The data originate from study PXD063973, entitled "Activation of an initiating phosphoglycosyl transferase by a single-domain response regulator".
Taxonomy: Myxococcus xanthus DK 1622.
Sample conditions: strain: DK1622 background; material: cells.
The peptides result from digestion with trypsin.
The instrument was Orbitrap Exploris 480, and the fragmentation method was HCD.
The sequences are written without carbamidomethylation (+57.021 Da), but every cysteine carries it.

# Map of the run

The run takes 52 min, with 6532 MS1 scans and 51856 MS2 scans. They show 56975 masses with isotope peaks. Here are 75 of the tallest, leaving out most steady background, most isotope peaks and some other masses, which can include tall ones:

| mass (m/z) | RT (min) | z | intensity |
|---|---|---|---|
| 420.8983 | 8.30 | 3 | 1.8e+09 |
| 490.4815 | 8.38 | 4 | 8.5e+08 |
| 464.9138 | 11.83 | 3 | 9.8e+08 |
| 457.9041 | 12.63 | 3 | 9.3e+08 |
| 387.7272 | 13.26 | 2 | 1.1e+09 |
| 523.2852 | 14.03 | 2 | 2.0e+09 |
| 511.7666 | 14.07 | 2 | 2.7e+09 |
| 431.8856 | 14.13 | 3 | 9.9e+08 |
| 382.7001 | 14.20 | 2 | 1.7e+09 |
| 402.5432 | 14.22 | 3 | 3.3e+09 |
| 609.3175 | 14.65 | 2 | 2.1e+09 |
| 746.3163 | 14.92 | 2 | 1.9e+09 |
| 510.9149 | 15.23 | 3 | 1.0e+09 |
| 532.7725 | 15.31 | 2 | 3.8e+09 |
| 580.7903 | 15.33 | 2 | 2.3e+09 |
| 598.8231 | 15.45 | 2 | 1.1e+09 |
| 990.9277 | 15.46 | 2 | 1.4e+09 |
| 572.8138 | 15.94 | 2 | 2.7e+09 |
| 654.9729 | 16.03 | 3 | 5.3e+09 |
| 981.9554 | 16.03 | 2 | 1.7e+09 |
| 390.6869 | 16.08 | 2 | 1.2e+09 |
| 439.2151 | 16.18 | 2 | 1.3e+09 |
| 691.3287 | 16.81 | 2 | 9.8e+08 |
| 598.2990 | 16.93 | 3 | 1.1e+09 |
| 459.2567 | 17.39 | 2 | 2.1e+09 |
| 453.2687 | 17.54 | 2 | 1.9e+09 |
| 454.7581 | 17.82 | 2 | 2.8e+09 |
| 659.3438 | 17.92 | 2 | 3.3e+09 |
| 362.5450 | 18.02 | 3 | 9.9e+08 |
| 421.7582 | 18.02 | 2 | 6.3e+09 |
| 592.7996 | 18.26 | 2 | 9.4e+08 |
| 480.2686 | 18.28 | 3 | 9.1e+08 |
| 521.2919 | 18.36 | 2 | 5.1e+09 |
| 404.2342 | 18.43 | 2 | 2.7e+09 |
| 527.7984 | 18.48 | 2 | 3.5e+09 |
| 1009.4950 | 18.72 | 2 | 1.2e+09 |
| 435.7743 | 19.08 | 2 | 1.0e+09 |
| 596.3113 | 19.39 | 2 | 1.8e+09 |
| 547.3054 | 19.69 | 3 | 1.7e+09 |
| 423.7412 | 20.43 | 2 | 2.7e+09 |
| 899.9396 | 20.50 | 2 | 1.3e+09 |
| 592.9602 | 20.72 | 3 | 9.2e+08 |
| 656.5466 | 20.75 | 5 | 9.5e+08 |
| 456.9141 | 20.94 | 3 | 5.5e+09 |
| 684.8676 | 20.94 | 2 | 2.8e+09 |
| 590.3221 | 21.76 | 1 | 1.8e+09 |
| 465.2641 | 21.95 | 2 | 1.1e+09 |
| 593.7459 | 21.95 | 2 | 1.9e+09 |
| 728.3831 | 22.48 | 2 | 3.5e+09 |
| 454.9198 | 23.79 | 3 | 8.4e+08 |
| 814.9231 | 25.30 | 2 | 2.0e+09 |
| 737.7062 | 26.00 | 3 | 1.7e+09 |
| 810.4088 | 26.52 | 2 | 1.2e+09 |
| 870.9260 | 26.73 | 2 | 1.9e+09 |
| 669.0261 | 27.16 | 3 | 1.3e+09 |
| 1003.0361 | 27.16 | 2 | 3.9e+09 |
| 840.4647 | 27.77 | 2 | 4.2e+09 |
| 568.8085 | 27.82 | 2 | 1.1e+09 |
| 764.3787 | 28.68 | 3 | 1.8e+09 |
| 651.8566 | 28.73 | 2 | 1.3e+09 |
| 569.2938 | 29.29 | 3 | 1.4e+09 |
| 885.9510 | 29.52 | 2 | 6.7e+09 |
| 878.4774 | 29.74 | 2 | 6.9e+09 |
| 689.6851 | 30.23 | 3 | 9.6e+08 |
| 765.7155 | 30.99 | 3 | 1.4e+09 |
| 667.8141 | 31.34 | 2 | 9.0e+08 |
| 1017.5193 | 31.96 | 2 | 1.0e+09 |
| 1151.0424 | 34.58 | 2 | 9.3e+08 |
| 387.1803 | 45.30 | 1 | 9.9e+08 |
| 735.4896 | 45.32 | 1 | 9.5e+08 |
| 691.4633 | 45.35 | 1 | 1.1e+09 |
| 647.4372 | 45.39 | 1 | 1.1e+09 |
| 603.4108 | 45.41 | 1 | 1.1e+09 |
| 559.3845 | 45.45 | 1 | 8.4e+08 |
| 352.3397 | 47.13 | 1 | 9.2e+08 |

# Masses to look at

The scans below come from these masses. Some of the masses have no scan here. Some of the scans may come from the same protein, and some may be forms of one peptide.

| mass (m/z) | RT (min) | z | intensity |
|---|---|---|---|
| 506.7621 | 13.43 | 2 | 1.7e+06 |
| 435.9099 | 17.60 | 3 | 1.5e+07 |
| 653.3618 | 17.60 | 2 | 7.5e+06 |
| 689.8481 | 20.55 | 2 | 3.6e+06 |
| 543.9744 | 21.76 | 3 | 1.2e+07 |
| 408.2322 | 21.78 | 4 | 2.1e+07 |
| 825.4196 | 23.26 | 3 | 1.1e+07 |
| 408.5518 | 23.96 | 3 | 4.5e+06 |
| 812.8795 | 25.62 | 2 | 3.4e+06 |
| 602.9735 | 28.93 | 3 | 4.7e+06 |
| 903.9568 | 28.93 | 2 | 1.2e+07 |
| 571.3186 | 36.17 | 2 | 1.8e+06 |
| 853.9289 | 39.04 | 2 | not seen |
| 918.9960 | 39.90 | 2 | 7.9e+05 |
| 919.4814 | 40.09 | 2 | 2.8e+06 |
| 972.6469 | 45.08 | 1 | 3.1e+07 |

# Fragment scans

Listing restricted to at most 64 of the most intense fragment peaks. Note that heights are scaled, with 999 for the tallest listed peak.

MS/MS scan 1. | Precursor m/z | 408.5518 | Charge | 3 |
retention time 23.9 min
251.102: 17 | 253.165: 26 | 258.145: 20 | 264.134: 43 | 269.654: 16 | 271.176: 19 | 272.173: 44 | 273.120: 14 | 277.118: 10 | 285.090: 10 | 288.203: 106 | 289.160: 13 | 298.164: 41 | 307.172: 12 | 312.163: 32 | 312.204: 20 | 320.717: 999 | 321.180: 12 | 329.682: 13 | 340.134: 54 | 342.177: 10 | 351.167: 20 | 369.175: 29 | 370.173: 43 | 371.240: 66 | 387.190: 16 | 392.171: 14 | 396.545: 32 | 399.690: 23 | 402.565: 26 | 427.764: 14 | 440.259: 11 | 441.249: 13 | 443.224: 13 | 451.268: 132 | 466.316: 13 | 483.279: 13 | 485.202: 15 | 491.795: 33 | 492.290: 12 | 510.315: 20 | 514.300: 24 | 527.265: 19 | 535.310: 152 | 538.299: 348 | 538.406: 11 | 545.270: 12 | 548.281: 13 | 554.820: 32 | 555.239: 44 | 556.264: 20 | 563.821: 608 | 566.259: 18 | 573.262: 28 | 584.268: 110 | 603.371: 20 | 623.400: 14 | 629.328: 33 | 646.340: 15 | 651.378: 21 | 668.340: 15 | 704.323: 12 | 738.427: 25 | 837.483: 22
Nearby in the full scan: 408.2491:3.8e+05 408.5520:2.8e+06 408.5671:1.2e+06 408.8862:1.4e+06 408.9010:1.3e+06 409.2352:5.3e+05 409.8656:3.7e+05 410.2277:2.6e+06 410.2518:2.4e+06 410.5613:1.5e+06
Ranking:
  EKEWLSYIR | high, 99%
Peaks accounted for: 258.15: b_2, 269.65: y_4++, 271.18: y_2-NH3, 288.20: y_2, 369.18: b_3-H2O, 387.19: b_3, 451.27: y_3, 538.30: y_4, 545.27: a_4, 573.26: b_4, 651.38: y_5, 668.34: b_5-H2O

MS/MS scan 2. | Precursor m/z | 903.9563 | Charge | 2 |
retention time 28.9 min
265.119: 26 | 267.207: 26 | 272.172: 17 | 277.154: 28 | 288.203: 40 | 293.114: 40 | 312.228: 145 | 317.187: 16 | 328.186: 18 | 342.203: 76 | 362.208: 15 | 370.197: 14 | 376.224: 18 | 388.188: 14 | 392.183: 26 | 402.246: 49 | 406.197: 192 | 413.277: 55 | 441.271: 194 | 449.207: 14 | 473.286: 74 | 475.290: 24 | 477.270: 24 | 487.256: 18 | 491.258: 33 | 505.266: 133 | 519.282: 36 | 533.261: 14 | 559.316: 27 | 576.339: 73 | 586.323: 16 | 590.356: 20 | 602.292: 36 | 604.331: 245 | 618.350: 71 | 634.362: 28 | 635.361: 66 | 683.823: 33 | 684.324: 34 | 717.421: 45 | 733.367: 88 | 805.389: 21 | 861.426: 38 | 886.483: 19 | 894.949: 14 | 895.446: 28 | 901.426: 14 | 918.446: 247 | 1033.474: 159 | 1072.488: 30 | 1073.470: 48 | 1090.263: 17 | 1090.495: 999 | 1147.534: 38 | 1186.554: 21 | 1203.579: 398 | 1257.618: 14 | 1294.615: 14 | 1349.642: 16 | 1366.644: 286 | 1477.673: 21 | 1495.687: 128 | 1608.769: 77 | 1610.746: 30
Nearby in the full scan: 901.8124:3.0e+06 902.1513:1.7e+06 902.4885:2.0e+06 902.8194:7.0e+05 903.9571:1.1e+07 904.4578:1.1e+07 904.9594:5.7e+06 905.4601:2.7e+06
Ranking:
  VVLEYIGDGQEMANLR | high, 99%
Peaks accounted for: 265.12: int. EY-CO, 277.15: int. YI, 288.20: y_2, 293.11: int. EY, 312.23: b_3, 342.20: int. VLE, 388.19: int. LEY-H2O, 402.25: y_3, 406.20: int. LEY, 413.28: a_4, 441.27: b_4, 449.21: int. YIGD, 473.29: y_4, 505.27: int. VLEY, 519.28: int. LEYI, 576.34: a_5, 586.32: b_5-H2O, 602.29: y_11++, 604.33: b_5, 683.82: y_12++, 684.32: y_12++ iso1, 717.42: b_6, 733.37: y_6, 861.43: y_7, 894.95: precursor-H2O++, 895.45: precursor-NH3++, 901.43: y_8-NH3, 918.45: y_8, 1033.47: y_9, 1072.49: y_10-H2O, 1073.47: y_10-NH3, 1090.50: y_10, 1186.55: b_11-NH3, 1203.58: b_11, 1366.64: y_12, 1477.67: y_13-H2O, 1495.69: y_13, 1608.77: y_14

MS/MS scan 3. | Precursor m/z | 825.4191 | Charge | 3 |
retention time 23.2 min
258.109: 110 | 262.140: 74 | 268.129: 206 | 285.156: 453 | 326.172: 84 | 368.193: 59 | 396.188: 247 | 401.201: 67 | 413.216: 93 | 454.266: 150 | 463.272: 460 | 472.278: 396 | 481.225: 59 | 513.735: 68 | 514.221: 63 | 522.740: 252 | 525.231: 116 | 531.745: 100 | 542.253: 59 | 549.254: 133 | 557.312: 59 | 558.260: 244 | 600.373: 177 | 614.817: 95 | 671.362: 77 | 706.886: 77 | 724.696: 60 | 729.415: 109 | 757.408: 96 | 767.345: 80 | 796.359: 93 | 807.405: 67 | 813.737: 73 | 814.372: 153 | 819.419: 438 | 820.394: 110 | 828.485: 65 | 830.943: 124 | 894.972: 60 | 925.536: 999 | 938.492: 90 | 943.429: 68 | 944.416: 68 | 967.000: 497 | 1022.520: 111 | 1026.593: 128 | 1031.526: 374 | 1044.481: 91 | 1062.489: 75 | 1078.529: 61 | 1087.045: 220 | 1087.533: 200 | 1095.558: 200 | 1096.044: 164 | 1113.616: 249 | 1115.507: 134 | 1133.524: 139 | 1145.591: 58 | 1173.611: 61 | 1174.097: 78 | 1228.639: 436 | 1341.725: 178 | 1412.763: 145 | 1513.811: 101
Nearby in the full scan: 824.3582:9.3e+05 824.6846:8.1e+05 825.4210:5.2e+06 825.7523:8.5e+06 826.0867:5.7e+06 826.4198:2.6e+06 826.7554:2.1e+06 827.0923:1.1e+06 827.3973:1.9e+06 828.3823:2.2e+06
Ranking:
  QGVQEGSQFTALDSTPVEKPLDK | high, 99%
Peaks accounted for: 258.11: int. QE, 262.14: y_2, 268.13: b_3-NH3, 285.16: b_3, 326.17: int. PVE, 396.19: b_4-NH3, 401.20: int. TALD, 413.22: b_4, 454.27: y_4-H2O, 463.27: y_8++, 472.28: y_4, 525.23: b_5-NH3, 542.25: b_5, 557.31: y_10++, 600.37: y_5, 671.36: y_12++, 706.89: y_13++, 729.42: y_6, 757.41: y_14++, 796.36: b_8-H2O, 814.37: b_8, 819.42: precursor-H2O+++, 828.49: y_7, 830.94: y_15++, 894.97: y_16++, 925.54: y_8, 938.49: y_17++, 943.43: b_9-H2O, 944.42: b_9-NH3, 967.00: y_18++, 1022.52: y_19-H2O++, 1026.59: y_9, 1031.53: y_19++, 1044.48: b_10-H2O, 1062.49: b_10, 1087.05: y_20-NH3++, 1095.56: y_20++, 1113.62: y_10, 1115.51: b_11-H2O, 1133.52: b_11, 1228.64: y_11, 1341.73: y_12, 1412.76: y_13, 1513.81: y_14

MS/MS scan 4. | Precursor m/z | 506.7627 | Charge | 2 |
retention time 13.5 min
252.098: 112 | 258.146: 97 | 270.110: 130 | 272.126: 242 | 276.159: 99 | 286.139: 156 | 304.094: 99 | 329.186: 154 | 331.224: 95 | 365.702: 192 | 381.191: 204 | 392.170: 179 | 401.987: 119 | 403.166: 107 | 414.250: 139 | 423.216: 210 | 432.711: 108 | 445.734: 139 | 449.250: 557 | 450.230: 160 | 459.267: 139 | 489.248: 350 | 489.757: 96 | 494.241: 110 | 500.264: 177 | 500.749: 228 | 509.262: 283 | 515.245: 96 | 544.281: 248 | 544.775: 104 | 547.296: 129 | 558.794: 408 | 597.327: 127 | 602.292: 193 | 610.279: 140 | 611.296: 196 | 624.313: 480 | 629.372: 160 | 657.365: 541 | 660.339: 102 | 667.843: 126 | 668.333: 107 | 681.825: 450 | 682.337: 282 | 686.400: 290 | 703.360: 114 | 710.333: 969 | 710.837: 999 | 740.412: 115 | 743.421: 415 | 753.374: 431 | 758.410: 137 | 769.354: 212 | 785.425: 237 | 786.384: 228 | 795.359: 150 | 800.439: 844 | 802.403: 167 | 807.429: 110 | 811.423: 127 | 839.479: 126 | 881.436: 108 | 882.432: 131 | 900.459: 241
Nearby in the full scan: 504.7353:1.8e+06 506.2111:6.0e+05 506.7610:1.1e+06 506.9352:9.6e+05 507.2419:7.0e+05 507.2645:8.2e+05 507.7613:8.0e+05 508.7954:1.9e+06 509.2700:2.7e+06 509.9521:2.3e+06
Ranking:
  DPGGGGINVAR | high, 99%
Peaks accounted for: 252.10: b_3-H2O, 270.11: b_3, 449.25: y_10++, 459.27: y_4, 629.37: y_6, 686.40: y_7, 743.42: y_8, 800.44: y_9

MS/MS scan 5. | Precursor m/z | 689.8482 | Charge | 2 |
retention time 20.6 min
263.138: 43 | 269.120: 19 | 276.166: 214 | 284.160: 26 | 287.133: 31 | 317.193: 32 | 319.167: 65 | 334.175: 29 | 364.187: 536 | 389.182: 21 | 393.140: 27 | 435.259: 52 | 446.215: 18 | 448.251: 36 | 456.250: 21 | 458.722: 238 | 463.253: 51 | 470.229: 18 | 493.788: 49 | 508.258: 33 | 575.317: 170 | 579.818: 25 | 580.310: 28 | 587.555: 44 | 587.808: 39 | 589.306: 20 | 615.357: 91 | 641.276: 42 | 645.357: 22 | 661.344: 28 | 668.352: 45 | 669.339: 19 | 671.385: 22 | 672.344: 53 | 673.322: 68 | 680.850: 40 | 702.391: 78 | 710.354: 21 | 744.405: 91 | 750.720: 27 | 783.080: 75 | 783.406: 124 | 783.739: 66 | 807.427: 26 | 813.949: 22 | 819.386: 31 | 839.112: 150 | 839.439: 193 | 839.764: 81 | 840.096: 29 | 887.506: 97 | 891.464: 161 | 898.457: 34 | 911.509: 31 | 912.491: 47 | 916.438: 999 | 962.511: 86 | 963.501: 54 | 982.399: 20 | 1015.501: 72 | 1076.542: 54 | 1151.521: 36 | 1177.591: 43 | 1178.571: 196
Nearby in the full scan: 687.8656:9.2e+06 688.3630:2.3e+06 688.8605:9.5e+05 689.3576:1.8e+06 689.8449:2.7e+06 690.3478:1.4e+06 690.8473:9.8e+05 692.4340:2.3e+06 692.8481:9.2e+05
Ranking:
  TVYVPEN[Deamidated]AIDTR | high, 98%
Peaks accounted for: 263.14: int. VY, 276.17: y_2, 364.19: b_3, 435.26: a_4, 458.72: y_8++, 463.25: b_4, 508.26: y_9++, 575.32: y_5, 641.28: int. PEN[Deamidated]AID, 673.32: y_6-NH3, 680.85: precursor-H2O++, 819.39: y_7, 916.44: y_8, 1015.50: y_9, 1178.57: y_10

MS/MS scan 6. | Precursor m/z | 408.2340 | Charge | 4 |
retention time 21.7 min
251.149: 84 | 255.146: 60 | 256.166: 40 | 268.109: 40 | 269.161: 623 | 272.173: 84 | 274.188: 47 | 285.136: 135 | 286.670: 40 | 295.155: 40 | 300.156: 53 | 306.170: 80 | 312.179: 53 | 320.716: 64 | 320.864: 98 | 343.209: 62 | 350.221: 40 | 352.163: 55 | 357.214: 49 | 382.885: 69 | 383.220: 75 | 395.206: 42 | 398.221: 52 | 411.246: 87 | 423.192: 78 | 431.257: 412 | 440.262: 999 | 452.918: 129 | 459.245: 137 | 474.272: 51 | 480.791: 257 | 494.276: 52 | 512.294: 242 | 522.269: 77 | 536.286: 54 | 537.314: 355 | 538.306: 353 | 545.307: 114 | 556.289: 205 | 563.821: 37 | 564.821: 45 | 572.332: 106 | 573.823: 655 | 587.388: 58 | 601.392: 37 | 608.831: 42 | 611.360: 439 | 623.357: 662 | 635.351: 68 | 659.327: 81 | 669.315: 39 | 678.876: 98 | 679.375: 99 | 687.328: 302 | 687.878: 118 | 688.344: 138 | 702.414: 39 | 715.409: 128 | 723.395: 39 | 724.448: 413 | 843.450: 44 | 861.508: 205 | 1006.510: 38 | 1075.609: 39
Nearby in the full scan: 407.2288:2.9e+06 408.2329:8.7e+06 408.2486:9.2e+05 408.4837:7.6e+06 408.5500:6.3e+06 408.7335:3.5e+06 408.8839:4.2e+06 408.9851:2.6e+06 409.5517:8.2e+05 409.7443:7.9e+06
Ranking:
  ALAEVADVHLVTHVR | high, 99%
Peaks accounted for: 251.15: int. HL, 256.17: b_3, 274.19: y_2, 300.16: int. AEV, 320.86: y_8+++, 350.22: int. VHL, 352.16: int. DVH, 382.89: y_10+++, 383.22: y_10+++ iso1, 411.25: y_3, 431.26: y_7++, 452.92: b_13+++, 480.79: y_8++, 512.29: y_4, 538.31: y_9++, 564.82: y_10-H2O++, 573.82: y_10++, 611.36: y_5, 623.36: y_11++, 678.88: b_13++, 679.38: y_12-NH3++, 687.88: y_12++, 723.40: y_13++, 724.45: y_6, 861.51: y_7, 1075.61: y_9
Probably mixed in: FHLTGMPPAPR/3 at m/z 408.55, with 272.17: y_2, 285.14: b_2, 343.21: y_3, 398.22: b_3, 440.26: y_4, 537.31: y_5, 556.29: b_5, 687.33: b_6

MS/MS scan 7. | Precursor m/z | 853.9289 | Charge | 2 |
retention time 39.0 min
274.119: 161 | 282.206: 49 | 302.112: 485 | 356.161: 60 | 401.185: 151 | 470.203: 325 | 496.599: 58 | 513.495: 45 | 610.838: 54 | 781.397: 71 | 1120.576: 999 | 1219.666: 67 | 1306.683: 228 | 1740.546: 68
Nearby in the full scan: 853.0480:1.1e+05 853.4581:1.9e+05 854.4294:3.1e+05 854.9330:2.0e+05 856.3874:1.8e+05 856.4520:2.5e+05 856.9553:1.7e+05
Ranking:
  DWVSVPLEGWSLYR | fairly high, 90%
Peaks accounted for: 274.12: a_2, 302.11: b_2, 401.19: b_3, 470.20: b_4-H2O, 781.40: y_6, 1120.58: y_9, 1219.67: y_10, 1306.68: y_11

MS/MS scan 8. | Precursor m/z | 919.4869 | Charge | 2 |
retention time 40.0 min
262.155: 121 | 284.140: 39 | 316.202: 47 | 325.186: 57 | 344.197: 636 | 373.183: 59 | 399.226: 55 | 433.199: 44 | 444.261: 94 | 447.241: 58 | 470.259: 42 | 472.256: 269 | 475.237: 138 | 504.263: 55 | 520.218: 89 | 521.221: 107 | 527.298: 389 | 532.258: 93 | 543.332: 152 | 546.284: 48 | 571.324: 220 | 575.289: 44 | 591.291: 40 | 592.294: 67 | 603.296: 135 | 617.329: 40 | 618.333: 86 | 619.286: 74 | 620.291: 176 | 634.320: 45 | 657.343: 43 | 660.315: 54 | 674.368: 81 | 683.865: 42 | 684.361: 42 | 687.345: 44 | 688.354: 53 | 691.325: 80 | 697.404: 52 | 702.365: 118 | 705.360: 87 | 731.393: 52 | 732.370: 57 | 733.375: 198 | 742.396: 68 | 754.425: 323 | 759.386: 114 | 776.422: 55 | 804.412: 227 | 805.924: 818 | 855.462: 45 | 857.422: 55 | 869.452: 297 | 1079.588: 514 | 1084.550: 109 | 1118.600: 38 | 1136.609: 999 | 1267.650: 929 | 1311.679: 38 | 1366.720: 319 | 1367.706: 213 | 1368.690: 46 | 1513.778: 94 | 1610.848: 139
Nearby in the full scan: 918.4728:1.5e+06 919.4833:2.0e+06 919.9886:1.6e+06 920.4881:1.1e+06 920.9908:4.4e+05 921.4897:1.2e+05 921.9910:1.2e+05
Ranking:
  AGVPFVMGPLN[Deamidated]GGLPWPK | high, 99%
Peaks accounted for: 284.14: int. PW, 325.19: b_4, 344.20: int. VPF, 444.26: a_5, 472.26: b_5, 475.24: int. PFVM, 527.30: y_4, 532.26: int. PFVMG, 543.33: a_6, 571.32: b_6, 674.37: a_7, 683.87: y_13++, 684.36: y_13++ iso1, 697.40: y_6, 702.37: b_7, 731.39: a_8, 754.43: y_7, 759.39: b_8, 805.92: y_15++, 855.46: y_16++, 869.45: y_8, 1079.59: y_10, 1084.55: b_11, 1136.61: y_11, 1267.65: y_12, 1311.68: b_14, 1366.72: y_13, 1513.78: y_14, 1610.85: y_15

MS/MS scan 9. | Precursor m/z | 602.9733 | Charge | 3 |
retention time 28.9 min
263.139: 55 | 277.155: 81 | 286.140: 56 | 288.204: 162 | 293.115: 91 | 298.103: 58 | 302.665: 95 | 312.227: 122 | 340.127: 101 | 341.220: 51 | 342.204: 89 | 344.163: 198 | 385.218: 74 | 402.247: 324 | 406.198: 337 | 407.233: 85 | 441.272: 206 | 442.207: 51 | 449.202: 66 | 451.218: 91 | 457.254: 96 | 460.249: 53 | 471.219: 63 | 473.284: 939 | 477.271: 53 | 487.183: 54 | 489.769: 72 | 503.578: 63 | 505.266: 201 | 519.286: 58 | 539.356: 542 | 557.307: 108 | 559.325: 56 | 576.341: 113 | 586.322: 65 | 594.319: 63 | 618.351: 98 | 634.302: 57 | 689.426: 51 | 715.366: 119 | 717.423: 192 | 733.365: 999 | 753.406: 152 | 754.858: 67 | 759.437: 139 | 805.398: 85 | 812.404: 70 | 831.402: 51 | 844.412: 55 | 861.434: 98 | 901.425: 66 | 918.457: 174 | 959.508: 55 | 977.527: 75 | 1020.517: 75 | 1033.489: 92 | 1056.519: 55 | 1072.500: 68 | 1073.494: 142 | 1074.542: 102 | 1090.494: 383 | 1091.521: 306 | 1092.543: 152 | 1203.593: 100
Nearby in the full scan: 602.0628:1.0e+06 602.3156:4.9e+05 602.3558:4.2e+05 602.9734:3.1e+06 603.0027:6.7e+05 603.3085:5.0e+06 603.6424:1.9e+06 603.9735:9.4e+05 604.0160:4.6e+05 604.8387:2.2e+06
Same neutral mass as scan 2, at another charge and at about the same time. Shared peaks include that scan's y_2, y_3, y_4, y_6, y_7, y_8, y_9 and y_10.
Ranking:
  VVLEYIGDGQEMANLR | high, 99%
Peaks accounted for: 277.16: int. YI, 286.14: int. IGD, 288.20: y_2, 293.12: int. EY, 302.67: y_5++, 312.23: b_3, 342.20: int. VLE, 385.22: y_3-NH3, 402.25: y_3, 406.20: int. LEY, 441.27: b_4, 449.20: int. YIGD, 451.22: y_8-NH3++, 473.28: y_4, 505.27: int. VLEY, 519.29: int. LEYI, 586.32: b_5-H2O, 689.43: a_6, 715.37: y_6-H2O, 717.42: b_6, 733.37: y_6, 844.41: y_7-NH3, 861.43: y_7, 901.43: y_8-NH3, 918.46: y_8, 1033.49: y_9, 1056.52: b_10-H2O, 1072.50: y_10-H2O, 1074.54: b_10, 1090.49: y_10, 1203.59: b_11

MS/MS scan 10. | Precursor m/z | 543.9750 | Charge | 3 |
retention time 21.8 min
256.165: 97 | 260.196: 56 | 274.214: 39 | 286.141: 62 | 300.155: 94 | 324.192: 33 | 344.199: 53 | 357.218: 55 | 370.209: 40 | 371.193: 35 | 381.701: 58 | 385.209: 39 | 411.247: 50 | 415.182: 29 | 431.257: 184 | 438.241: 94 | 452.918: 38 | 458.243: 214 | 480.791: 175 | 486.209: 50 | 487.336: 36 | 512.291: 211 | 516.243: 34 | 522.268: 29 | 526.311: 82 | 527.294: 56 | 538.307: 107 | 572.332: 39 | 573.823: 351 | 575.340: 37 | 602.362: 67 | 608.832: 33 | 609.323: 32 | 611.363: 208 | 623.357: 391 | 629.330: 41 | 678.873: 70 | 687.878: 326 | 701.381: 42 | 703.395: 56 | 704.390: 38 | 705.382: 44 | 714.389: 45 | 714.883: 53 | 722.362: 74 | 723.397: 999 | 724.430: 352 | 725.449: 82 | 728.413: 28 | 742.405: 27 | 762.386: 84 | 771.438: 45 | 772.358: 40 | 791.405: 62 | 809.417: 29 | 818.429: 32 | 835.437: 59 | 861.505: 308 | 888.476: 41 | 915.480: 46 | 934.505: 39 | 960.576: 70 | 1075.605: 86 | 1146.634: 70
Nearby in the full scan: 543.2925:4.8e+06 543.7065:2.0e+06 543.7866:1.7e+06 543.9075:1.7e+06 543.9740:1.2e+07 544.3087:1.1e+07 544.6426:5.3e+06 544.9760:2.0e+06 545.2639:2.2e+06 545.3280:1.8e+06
The same neutral mass as scan 6, at another charge and at about the same time. The peaks in common include that scan's y_7++, y_8++, y_9, y_9++, y_10++, y_11++, y_12++ and y_13++.
Ranking:
  ALAEVADVHLVTHVR | high, 99%
Peaks accounted for: 256.17: b_3, 286.14: int. VAD, 300.16: int. AEV, 371.19: int. AEVA, 385.21: b_4, 411.25: y_3, 415.18: int. EVAD, 431.26: y_7++, 480.79: y_8++, 512.29: y_4, 538.31: y_9++, 573.82: y_10++, 611.36: y_5, 623.36: y_11++, 678.87: b_13++, 687.88: y_12++, 714.39: y_13-H2O++, 714.88: y_13-NH3++, 723.40: y_13++, 861.51: y_7, 960.58: y_8, 1075.61: y_9, 1146.63: y_10

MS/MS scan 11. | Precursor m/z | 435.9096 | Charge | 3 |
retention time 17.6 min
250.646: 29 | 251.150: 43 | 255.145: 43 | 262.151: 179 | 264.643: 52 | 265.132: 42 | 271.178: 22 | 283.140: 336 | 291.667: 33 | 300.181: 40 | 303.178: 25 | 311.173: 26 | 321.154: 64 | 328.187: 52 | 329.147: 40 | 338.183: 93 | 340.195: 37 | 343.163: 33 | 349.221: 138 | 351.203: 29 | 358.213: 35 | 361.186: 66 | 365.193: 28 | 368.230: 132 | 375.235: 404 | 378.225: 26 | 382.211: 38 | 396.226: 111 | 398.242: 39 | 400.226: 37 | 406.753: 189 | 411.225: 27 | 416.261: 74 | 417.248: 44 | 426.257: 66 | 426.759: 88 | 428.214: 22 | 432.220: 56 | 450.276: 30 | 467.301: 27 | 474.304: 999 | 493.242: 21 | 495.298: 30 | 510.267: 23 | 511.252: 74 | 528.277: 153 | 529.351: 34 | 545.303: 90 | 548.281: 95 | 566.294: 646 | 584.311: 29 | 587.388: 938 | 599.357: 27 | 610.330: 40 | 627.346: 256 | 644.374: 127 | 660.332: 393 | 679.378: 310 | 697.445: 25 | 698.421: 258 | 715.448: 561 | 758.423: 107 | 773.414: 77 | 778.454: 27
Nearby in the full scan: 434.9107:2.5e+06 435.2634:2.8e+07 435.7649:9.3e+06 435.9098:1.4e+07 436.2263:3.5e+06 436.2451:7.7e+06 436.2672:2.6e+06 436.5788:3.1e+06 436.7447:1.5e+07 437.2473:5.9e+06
Ranking:
  AKAEQVLEVYR | high, 99%
Peaks accounted for: 264.64: b_5++, 271.18: b_3, 321.15: y_2-NH3, 329.15: int. AEQ, 338.18: y_2, 340.20: y_5++, 382.21: b_4-H2O, 400.23: b_4, 428.21: int. AEQV, 510.27: b_5-H2O, 511.25: b_5-NH3, 528.28: b_5, 548.28: y_4-H2O, 566.29: y_4, 599.36: a_6, 610.33: b_6-NH3, 627.35: b_6, 679.38: y_5, 778.45: y_6
Probably mixed in: GPQIVLSR/2 at m/z 435.27, with 262.15: y_2, 283.14: b_3, 375.24: y_3, 396.23: b_4, 474.30: y_4, 587.39: y_5, 715.45: y_6

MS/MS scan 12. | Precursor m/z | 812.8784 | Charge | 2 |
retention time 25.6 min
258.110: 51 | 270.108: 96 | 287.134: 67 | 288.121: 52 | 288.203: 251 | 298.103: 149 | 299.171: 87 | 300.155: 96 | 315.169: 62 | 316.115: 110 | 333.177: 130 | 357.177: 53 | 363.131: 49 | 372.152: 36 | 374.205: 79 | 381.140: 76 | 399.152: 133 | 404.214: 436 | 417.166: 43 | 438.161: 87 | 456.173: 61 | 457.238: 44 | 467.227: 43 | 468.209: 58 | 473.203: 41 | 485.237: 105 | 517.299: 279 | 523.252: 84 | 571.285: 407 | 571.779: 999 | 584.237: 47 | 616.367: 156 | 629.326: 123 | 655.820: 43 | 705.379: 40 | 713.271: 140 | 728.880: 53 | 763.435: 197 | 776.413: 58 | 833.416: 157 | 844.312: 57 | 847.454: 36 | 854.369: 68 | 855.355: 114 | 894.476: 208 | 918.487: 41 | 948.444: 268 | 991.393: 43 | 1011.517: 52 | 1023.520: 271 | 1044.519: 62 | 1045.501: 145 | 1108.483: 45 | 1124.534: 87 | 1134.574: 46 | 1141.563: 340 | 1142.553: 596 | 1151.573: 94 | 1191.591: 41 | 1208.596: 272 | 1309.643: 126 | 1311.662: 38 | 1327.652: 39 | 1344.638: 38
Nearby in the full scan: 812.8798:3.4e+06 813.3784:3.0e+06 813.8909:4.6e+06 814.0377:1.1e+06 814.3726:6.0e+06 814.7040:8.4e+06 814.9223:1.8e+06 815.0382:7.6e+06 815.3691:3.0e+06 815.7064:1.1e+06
Ranking:
  EGETGQEMFVIAEGK | high, 99%
Peaks accounted for: 258.11: int. AEG, 287.13: int. TGQ, 288.12: a_3, 298.10: b_3-H2O, 315.17: y_3-H2O, 316.12: b_3, 333.18: y_3, 399.15: b_4-H2O, 404.21: y_4, 417.17: b_4, 456.17: b_5-H2O, 517.30: y_5, 584.24: b_6-H2O, 616.37: y_6, 713.27: b_7-H2O, 763.44: y_7, 844.31: b_8-H2O, 894.48: y_8, 991.39: b_9-H2O, 1023.52: y_9, 1151.57: y_10, 1208.60: y_11, 1309.64: y_12
Probably mixed in: GELGQPPNGFPEDLR/2 at m/z 813.40, with 288.20: y_2, 300.16: b_3, 357.18: b_4, 485.24: b_5, 629.33: y_5, 833.42: y_7, 1044.52: y_9, 1141.56: y_10

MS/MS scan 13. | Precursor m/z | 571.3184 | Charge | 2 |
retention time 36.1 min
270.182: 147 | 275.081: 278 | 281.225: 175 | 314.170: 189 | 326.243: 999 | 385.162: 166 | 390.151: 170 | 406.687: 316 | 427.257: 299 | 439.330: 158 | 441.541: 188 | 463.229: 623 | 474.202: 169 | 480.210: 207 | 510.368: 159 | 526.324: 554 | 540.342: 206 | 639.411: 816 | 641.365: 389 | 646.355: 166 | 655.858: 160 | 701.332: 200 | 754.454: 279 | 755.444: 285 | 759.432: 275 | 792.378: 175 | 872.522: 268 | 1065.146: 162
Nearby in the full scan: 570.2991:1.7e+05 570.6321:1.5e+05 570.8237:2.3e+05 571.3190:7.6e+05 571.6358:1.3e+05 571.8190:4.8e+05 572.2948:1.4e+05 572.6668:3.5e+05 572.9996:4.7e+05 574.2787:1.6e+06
Ranking:
  VLLIAELCNP | high, 99%
Peaks accounted for: 314.17: int. IAE, 326.24: b_3, 427.26: int. LIAE, 439.33: b_4, 474.20: int. AELC, 510.37: b_5, 639.41: b_6

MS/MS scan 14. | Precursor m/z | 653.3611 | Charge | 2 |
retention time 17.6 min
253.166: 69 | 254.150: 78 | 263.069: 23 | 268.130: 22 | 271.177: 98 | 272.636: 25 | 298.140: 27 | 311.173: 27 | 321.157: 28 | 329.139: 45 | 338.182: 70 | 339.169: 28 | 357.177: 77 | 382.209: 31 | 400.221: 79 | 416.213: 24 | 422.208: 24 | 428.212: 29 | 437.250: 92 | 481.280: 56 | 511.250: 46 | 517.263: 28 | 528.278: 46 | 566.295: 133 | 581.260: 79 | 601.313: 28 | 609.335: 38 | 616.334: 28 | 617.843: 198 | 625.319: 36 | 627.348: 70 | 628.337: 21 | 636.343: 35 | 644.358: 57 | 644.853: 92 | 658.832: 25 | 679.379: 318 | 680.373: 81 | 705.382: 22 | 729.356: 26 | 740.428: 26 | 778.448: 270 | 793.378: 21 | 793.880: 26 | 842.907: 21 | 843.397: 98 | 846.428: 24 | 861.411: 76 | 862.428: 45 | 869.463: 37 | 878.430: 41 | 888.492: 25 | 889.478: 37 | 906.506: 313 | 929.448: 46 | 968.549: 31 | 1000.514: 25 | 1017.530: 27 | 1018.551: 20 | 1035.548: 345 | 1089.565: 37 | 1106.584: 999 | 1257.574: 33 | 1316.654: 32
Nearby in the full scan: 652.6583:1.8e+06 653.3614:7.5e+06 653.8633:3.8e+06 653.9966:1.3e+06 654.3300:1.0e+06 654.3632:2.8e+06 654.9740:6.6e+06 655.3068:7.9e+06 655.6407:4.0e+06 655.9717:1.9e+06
Same neutral mass as scan 11, in a different charge state and at about the same time. Shared peaks include scan 11's b_3, b_4, b_5, b_6, y_2, y_4, y_5 and y_6.
Ranking:
  AKAEQVLEVYR | high, 99%
Peaks accounted for: 253.17: b_3-H2O, 254.15: b_3-NH3, 271.18: b_3, 321.16: y_2-NH3, 338.18: y_2, 339.17: int. EQV-H2O, 357.18: int. EQV, 382.21: b_4-H2O, 400.22: b_4, 428.21: int. AEQV, 437.25: y_3, 511.25: b_5-NH3, 528.28: b_5, 566.30: y_4, 609.34: b_6-H2O, 617.84: y_10++, 627.35: b_6, 644.36: precursor-H2O++, 644.85: precursor-NH3++, 679.38: y_5, 740.43: b_7, 778.45: y_6, 869.46: b_8, 888.49: y_7-H2O, 889.48: y_7-NH3, 906.51: y_7, 968.55: b_9, 1017.53: y_8-H2O, 1035.55: y_8, 1089.57: y_9-NH3, 1106.58: y_9

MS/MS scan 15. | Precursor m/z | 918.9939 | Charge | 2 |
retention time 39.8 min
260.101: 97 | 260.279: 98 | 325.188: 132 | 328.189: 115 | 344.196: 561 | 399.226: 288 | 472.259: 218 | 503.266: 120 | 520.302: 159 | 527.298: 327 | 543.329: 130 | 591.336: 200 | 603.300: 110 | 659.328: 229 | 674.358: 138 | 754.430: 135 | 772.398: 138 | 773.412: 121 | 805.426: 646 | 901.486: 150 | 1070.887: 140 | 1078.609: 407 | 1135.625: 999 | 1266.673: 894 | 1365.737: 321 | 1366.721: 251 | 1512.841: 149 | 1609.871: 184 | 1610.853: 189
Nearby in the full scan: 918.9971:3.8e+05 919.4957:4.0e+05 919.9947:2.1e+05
Against scan 8, the neutral mass is about 0.99 Da lighter. Shared peaks include that scan's b_4, b_5, y_4 and y_7. Shifted by that mass: scan 8's y_10 to 1078.61, y_11 to 1135.63, y_12 to 1266.67, y_13 to 1365.74, y_15 to 1609.87.
Ranking:
  AGVPFVMGPLNGGLPWPK | fairly high, 90%
Peaks accounted for: 325.19: b_4, 344.20: int. VPF, 472.26: b_5, 527.30: y_4, 754.43: y_7, 805.43: y_15++, 1078.61: y_10, 1135.63: y_11, 1266.67: y_12, 1365.74: y_13, 1609.87: y_15

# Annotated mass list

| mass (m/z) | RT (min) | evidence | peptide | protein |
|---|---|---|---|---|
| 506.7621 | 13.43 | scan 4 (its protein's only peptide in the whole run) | DPGGGGINVAR | pfkB (rests on one peptide) |
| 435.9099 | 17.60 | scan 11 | AKAEQVLEVYR | Glycosyl transferase, group 1 (Q1CVM7) |
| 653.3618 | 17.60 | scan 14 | AKAEQVLEVYR | Glycosyl transferase, group 1 (Q1CVM7) |
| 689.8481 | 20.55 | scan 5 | TVYVPEN[Deamidated]AIDTR | Glycosyl transferase, group 1 (Q1CVM7) |
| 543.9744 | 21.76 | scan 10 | ALAEVADVHLVTHVR | Glycosyl transferase, group 1 (Q1CVM7) |
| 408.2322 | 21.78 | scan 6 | ALAEVADVHLVTHVR | Glycosyl transferase, group 1 (Q1CVM7) |
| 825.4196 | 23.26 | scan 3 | QGVQEGSQFTALDSTPVEKPLDK | Glycosyl transferase, group 1 (Q1CVM7) |
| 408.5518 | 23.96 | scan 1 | EKEWLSYIR | Glycosyl transferase, group 1 (Q1CVM7) |
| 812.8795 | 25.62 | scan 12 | EGETGQEMFVIAEGK | Cyclic nucleotide-binding domain protein (Q1DAY2) |
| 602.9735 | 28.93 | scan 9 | VVLEYIGDGQEMANLR | Glycosyl transferase, group 1 (Q1CVM7) |
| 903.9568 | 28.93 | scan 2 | VVLEYIGDGQEMANLR | Glycosyl transferase, group 1 (Q1CVM7) |
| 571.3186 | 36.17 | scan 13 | VLLIAELCNP | Glycosyl transferase, group 1 (Q1CVM7) |
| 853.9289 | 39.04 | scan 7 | DWVSVPLEGWSLYR | Glycosyl transferase, group 1 (Q1CVM7) |
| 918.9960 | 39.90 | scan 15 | AGVPFVMGPLNGGLPWPK | Glycosyl transferase, group 1 (Q1CVM7) |
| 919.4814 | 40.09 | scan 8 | AGVPFVMGPLN[Deamidated]GGLPWPK | Glycosyl transferase, group 1 (Q1CVM7) |
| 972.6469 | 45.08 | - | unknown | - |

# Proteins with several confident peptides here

- Scans 1, 2, 3, 5, 6, 7, 8, 9, 10, 11, 13, 14 and 15: 9 peptides of Glycosyl transferase, group 1 (MXAN_7441, Q1CVM7). These scans cover residues 57-95, 103-125, 193-210, 219-227, 265-276, 321-336 and 457-467 of its 484 residues.